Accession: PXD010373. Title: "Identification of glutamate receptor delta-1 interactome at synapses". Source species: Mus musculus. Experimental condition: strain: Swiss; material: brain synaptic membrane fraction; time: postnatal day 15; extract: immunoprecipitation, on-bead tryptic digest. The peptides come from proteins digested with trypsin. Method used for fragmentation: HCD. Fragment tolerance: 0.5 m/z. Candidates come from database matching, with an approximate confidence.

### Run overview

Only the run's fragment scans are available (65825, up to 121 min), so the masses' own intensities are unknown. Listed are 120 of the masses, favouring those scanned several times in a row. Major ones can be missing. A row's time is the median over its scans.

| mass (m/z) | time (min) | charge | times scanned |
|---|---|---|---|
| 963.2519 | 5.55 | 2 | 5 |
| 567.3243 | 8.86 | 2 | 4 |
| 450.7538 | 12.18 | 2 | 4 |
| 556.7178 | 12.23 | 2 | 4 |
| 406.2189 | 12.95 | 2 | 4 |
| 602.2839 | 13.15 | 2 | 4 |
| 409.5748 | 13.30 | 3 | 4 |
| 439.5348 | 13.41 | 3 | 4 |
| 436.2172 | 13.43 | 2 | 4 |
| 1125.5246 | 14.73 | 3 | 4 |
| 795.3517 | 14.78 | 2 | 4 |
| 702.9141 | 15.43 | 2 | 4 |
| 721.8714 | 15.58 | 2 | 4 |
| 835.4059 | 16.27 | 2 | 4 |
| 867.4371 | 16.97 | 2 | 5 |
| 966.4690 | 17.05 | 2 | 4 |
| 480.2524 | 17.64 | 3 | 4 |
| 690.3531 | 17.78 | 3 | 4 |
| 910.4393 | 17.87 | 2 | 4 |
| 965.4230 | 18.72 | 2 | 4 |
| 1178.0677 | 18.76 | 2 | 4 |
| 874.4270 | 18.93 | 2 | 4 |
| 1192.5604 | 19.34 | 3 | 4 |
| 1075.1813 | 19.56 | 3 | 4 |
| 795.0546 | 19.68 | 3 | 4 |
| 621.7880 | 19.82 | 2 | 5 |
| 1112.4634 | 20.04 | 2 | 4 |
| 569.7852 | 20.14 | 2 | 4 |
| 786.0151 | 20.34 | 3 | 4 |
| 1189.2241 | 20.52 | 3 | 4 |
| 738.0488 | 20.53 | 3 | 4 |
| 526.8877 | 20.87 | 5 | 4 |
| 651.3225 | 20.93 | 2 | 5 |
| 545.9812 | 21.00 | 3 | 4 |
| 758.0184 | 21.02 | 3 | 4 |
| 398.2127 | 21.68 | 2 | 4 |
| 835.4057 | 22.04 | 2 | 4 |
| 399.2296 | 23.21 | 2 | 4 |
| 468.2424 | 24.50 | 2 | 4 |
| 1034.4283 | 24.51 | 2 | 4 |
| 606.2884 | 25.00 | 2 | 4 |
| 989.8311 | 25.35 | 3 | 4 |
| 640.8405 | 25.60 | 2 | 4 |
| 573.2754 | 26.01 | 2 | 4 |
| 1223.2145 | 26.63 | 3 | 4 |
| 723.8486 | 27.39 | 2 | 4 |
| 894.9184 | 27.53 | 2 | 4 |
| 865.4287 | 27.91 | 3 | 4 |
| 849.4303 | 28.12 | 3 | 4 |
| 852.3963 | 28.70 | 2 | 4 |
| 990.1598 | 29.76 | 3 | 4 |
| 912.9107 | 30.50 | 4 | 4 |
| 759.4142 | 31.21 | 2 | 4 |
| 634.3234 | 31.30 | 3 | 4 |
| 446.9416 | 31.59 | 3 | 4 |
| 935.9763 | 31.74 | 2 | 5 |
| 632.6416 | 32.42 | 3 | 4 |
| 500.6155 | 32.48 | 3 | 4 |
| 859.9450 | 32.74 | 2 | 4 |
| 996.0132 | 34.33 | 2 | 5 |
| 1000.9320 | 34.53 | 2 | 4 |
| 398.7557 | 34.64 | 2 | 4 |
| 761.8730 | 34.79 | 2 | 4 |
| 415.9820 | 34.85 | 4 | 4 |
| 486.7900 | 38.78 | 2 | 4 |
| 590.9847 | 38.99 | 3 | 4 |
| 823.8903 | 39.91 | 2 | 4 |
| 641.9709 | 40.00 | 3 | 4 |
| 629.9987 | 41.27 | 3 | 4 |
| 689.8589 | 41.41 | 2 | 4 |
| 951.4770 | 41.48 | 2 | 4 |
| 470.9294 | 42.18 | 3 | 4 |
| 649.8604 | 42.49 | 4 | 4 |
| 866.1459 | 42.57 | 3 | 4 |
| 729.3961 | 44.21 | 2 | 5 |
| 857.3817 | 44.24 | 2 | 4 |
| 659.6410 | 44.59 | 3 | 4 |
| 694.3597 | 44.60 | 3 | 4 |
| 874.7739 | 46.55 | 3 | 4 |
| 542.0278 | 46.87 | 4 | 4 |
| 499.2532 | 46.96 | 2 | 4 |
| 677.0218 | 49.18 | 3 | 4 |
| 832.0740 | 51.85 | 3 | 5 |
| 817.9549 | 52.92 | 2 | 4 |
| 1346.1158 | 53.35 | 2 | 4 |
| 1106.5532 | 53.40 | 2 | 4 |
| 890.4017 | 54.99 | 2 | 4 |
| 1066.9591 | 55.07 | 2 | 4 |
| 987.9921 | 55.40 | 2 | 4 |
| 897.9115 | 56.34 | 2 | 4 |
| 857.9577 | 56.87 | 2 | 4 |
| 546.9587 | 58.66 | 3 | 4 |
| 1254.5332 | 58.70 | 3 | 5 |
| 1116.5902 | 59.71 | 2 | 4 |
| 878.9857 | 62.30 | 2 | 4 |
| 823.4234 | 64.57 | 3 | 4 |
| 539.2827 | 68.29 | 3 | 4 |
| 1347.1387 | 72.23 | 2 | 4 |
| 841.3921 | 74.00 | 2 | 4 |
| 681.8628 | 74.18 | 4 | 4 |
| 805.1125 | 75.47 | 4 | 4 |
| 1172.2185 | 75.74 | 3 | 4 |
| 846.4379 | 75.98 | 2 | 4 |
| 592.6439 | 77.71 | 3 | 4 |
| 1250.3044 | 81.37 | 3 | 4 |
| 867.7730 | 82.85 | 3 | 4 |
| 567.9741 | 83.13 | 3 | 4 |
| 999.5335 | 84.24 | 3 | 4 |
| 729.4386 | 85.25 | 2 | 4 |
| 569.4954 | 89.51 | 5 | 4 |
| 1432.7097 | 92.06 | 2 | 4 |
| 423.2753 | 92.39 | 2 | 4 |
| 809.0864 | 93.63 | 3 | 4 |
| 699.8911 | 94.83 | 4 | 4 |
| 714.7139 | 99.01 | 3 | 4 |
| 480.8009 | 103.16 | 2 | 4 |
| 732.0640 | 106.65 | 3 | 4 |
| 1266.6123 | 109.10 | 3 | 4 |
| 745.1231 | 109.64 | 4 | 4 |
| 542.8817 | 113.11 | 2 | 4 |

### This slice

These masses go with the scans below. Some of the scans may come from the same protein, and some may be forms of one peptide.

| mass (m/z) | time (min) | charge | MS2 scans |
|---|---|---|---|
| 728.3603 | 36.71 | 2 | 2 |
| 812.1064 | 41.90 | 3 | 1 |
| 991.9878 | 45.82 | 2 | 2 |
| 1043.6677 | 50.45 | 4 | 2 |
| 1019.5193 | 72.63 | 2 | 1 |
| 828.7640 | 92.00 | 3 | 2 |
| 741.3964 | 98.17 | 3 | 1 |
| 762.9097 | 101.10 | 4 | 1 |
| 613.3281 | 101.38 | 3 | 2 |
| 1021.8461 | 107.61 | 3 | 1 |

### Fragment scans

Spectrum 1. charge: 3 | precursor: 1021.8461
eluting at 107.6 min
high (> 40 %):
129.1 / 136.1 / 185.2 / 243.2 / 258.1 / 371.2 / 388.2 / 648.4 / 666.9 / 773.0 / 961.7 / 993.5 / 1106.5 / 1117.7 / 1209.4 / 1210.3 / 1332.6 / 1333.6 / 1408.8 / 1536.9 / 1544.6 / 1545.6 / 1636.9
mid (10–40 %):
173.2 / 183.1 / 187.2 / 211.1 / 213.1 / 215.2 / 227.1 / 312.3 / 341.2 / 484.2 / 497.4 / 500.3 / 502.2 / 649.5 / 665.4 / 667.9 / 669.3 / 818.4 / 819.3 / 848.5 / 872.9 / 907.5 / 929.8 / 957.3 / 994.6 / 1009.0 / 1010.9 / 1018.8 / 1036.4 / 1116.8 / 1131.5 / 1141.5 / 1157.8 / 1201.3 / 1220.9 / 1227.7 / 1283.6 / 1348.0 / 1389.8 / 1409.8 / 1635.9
Assignments:
ion	m/z
y3 +KIK	388.2
y5 +YN	665.4
y7 +EI	907.5
y12	1408.8
y13 +Q	1536.9
y14 +V	1635.9
y14++	818.4
y21++	1209.4
b2 +LE	243.2
b3 +Q	371.2
b4 +E	500.3
a2	215.2
immonium Y	136.1
y12 M+1	1409.8
Suggested sequence: LEQEFGEYFTAIVQGDSLEEIYNKIK (fairly confident, 90%)
Protein: Disks large homolog 3 (Dlg3, P70175)

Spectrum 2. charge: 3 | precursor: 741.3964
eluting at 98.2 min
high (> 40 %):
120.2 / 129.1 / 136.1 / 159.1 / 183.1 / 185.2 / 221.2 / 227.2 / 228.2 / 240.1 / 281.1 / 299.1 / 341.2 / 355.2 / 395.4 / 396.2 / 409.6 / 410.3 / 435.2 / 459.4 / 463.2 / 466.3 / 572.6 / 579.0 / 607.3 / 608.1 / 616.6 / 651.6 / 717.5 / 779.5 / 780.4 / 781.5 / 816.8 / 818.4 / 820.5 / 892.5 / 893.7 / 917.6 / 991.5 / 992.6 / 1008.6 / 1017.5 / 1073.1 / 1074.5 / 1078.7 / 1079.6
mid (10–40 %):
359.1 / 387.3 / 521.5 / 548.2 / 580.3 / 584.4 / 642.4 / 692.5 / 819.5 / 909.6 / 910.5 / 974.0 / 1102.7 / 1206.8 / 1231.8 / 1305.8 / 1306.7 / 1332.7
Assignments:
ion	m/z
y4	466.3
y6 +LI	692.5
y7 +S	779.5
y8 +I	892.5
y9 +V	991.5
y10 +S	1078.7
y11 +Q	1206.8
y12 +V	1305.8
b2 +[-17.0265]-QK	240.1
b3++ +E	185.2
b7	818.4
b8 +V	917.6
b8++	459.4
b11++ +VQS	616.6
a3 or b6++	341.2
y7 M+1	780.4
Suggested sequence: [-17.0265]-QKEQSPHVVQSVISLIMGMK (confident, 99%)
Protein: FRY like transcription coactivator (Fryl, F8VQ05)

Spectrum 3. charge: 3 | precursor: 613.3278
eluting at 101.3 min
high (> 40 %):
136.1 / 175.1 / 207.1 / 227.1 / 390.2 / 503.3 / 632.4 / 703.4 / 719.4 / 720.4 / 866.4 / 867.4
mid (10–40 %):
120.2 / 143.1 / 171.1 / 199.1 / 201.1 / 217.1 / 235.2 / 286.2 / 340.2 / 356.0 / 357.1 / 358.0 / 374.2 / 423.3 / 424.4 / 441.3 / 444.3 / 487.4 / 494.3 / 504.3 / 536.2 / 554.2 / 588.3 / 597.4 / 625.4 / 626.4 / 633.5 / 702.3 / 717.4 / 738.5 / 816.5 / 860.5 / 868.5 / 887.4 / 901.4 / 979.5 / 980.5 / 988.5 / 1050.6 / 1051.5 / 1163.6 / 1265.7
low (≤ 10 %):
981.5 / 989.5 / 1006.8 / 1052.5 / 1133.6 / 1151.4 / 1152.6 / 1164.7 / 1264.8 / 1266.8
Assignments:
ion	m/z
y1 +R	175.1
y3 +SQ	390.2
y4 +I	503.3
y5 +E	632.4
y6 +S	719.4
y7 +F	866.4
y8 +I	979.5
y9 +A	1050.6
y10 +L	1163.6
y11 +T	1264.8
b2 +AY	235.2
y2-NH3	286.2
y6-NH3	702.3
b2-H2O	217.1
a2	207.1
immonium F	120.2
immonium Y	136.1
y4 M+1	504.3
y5 M+1	633.5
y6 M+1	720.4
y10 M+1	1164.7
Suggested sequence: AYPELTLAIFSEISQR (confident, 99%)
Protein: FRY like transcription coactivator (Fryl, F8VQ05)

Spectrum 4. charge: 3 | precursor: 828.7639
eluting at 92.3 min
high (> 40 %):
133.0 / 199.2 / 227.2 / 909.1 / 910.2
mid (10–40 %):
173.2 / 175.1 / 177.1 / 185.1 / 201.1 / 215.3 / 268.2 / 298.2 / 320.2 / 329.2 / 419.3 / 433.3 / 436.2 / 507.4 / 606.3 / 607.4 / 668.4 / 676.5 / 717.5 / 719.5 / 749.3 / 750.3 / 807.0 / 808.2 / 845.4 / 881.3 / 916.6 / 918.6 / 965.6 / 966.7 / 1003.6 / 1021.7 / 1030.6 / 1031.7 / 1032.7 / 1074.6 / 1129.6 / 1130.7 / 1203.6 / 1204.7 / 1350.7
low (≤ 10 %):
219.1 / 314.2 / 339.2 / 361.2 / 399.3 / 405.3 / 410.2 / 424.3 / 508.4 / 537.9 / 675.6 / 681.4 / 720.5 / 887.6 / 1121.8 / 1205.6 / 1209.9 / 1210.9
Assignments:
ion	m/z
y1 +R	175.1
y3 +SV	361.2
y6 +ENI	717.5
y7 +K	845.4
y8 +A	916.6
y9 +S	1003.6
y10 +A	1074.6
y10++	537.9
y11 +E	1203.6
y12 +F	1350.7
y12++	675.6
y13++ +F	749.3
y14++ +D	807.0
y16++ +GF	909.1
y17++ +L	965.6
y20++ +AEQ	1129.6
b2 +LL	227.2
b3 +A	298.2
b6 +EQL	668.4
b4-NH3	410.2
a2	199.2
a4	399.3
y11 M+1	1204.7
Suggested sequence: LLAEQLGFDFFEASAKENISVR (confident, 99%)
Protein: Ras-related protein Rab-3B (Rab3b, Q9CZT8)

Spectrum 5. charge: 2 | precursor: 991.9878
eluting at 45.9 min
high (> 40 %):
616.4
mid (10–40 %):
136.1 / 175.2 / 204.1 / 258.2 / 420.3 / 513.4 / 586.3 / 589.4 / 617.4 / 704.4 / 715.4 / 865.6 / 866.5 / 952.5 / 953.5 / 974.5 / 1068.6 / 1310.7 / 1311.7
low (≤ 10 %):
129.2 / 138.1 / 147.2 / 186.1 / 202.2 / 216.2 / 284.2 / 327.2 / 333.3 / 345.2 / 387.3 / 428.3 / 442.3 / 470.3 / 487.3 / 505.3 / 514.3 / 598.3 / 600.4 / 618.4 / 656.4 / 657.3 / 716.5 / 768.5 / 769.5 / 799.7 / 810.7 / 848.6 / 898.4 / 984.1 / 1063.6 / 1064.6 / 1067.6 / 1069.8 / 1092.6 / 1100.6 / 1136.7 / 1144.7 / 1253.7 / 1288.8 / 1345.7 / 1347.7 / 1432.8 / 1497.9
Assignments:
ion	m/z
y1 +K	147.2
y2 +W	333.3
y3 +S	420.3
y5 +PV	616.4
y6 +V	715.4
y10	1100.6
y12 +ST	1288.8
y13 +G	1345.7
y14 +S	1432.8
y1-H2O	129.2
y5-H2O	598.3
b3-H2O	258.2
b4-H2O	345.2
b10-H2O	865.6
b11-H2O	952.5
b12-NH3	1067.6
y5 M+1	617.4
y6 M+1	716.5
b10-H2O M+1	866.5
Suggested sequence: STSSTSSGSTSNALVPVSWK (confident, 99%)
Protein: FRY like transcription coactivator (Fryl, F8VQ05)

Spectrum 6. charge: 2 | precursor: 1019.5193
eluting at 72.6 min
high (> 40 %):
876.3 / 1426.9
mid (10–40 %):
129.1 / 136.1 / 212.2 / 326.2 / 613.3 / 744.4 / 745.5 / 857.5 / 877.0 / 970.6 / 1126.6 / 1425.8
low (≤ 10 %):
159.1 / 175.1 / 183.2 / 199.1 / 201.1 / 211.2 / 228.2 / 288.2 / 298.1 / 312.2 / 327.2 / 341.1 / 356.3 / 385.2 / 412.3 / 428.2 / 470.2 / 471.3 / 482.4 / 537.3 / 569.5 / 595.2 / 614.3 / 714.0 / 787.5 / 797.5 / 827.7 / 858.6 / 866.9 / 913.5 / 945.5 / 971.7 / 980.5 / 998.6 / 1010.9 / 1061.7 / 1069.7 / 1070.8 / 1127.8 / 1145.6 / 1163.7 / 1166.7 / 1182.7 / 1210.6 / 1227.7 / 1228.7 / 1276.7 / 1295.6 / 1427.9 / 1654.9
Assignments:
ion	m/z
y1 +R	175.1
y2 +L	288.2
y7	744.4
y8 +L	857.5
y9 +I	970.6
y10 +V	1069.7
y11 +G	1126.6
y12 +T	1227.7
y14 +PT	1425.8
y16++ +PM	827.7
y17++ +P	876.3
b4	385.2
b5 +P	482.4
b6 +M	613.3
b6-H2O	595.2
b12-H2O	1163.7
b13-H2O	1276.7
b6 M+1	614.3
y7 M+1	745.5
y8 M+1	858.6
y9 M+1	971.7
y11 M+1	1127.8
Suggested sequence: DGDPPMPTTGVILPSGNTLR (confident, 99%)
Protein: FRY like transcription coactivator (Fryl, F8VQ05)

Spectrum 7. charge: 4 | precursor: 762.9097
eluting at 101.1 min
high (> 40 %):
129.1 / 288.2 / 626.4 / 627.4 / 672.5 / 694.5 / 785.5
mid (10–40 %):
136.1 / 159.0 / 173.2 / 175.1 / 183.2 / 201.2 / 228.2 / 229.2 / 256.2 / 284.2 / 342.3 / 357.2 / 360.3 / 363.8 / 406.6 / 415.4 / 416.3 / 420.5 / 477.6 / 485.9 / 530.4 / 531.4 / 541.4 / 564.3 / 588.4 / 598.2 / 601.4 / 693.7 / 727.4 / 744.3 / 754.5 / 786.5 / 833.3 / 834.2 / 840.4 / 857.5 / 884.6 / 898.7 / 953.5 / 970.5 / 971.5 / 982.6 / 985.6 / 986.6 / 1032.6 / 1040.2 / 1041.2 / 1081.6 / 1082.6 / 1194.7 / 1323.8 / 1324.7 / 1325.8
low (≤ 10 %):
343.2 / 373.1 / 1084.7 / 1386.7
Assignments:
ion	m/z
y1 +R	175.1
y4 +PSG	416.3
y6 +PL	626.4
y7 +K	754.5
y9 +DL	982.6
y10 +V	1081.6
y10++	541.4
y11 +L	1194.7
y11++	598.2
y12 +E	1323.8
y15++ +NNI	833.3
y16++ +M	898.7
y18++ +PW	1040.2
b6	744.3
b6++	373.1
b7 +L	857.5
b8 +L	970.5
b8++	485.9
b2-NH3	183.2
b5-NH3	564.3
b6-NH3	727.4
b7-NH3	840.4
b8-NH3	953.5
immonium Y	136.1
immonium W	159.0
y6 M+1	627.4
b8 M+1	971.5
y10 M+1	1082.6
y12 M+1	1324.7
Suggested sequence: QAMLHYLLPWMNNIELVDLKPLPSGR (confident, 99%)
Protein: FRY like transcription coactivator (Fryl, F8VQ05)

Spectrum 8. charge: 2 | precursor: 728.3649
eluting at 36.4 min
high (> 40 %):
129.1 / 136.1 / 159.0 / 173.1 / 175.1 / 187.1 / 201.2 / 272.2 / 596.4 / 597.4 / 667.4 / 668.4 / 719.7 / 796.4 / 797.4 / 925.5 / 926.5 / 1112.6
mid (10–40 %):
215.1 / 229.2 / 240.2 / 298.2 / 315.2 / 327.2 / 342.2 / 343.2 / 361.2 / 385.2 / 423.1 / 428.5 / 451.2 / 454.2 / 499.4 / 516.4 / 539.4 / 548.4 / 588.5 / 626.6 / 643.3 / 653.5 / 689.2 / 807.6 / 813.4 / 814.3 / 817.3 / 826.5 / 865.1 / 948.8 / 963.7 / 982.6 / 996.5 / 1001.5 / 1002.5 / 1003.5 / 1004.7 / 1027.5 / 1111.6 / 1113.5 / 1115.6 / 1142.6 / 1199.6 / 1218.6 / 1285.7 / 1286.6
Assignments:
ion	m/z
y1 +R	175.1
y2 +P	272.2
y4 +QV	499.4
y5 +P	596.4
y6 +A	667.4
y7 +E	796.4
y8 +E	925.5
y9 +W	1111.6
y11 +SS	1285.7
y11++	643.3
b3-H2O	240.2
b4-H2O	327.2
precursor-H2O++	719.7
immonium W	159.0
Suggested sequence: AVSSWEEAPQVPR (confident, 99%)
Protein: Centrobin (Cntrob, Q8CB62)

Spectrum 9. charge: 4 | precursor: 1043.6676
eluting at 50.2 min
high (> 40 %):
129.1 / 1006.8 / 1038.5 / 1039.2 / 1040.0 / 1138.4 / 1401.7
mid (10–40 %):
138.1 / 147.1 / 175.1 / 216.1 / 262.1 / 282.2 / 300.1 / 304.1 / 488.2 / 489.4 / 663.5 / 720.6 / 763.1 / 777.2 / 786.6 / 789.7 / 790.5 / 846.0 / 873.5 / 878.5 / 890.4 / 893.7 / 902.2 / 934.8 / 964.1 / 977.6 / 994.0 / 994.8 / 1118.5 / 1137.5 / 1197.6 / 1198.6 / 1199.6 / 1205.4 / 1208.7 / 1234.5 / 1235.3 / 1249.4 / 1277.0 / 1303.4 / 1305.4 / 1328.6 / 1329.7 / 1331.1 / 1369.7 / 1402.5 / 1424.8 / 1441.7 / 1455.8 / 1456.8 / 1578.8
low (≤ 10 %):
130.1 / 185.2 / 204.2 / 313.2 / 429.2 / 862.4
Assignments: none made
Suggested sequence: not identified

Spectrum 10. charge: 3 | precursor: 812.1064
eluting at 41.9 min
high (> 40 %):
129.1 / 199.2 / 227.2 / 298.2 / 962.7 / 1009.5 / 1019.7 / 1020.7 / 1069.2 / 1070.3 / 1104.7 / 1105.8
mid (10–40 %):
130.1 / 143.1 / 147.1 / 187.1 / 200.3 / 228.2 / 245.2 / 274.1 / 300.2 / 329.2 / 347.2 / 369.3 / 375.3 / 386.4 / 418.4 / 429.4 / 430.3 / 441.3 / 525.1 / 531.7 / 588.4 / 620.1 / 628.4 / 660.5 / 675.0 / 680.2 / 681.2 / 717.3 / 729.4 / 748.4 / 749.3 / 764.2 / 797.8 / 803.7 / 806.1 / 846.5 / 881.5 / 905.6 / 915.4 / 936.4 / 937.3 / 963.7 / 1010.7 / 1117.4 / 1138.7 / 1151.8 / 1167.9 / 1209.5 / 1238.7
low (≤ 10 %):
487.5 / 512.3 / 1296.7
Assignments:
ion	m/z
y1 +K	147.1
y3 +SL	347.2
y4 +A	418.4
y6 +AV	588.4
y7 +E	717.3
y8 +E	846.5
y11 +VRH	1238.7
y11++	620.1
y14++ +LQD	797.8
y16++ +TN	905.6
y17++ +N	962.7
y18++ +N	1019.7
y18+++	680.2
y19++ +V	1069.2
y20++ +A	1104.7
b2 +LL	227.2
b3 +A	298.2
b18++	1009.5
y1-H2O	129.1
y3-H2O	329.2
a2	199.2
a4	369.3
precursor-H2O+++	806.1
Suggested sequence: LLAVNNTNLQDVRHEEAVASLK (confident, 99%)
Protein: Disks large homolog 3 (Dlg3, P70175)

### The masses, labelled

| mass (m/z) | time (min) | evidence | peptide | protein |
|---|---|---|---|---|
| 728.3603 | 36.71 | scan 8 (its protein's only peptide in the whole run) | AVSSWEEAPQVPR | Cntrob (rests on one peptide) |
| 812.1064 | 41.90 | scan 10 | LLAVNNTNLQDVRHEEAVASLK | Dlg3 |
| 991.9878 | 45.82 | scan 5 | STSSTSSGSTSNALVPVSWK | Fryl |
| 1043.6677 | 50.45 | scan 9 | unknown | - |
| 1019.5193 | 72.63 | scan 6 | DGDPPMPTTGVILPSGNTLR | Fryl |
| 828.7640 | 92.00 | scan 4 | LLAEQLGFDFFEASAKENISVR | Rab3b |
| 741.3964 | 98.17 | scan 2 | [-17.0265]-QKEQSPHVVQSVISLIMGMK | Fryl |
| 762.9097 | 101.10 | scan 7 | QAMLHYLLPWMNNIELVDLKPLPSGR | Fryl |
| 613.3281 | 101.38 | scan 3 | AYPELTLAIFSEISQR | Fryl |
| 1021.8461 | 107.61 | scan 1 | LEQEFGEYFTAIVQGDSLEEIYNKIK | Dlg3 |

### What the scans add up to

- Scans 1 and 10: 2 peptides of Disks large homolog 3 (Dlg3, P70175). These scans cover residues 296-317 and 805-830 of its 849 residues.
- Scans 2, 3, 5, 6 and 7: 5 peptides of FRY like transcription coactivator (Fryl, F8VQ05). These scans cover residues 208-227, 465-484, 1279-1294, 1304-1329 and 2331-2350 of its 3007 residues.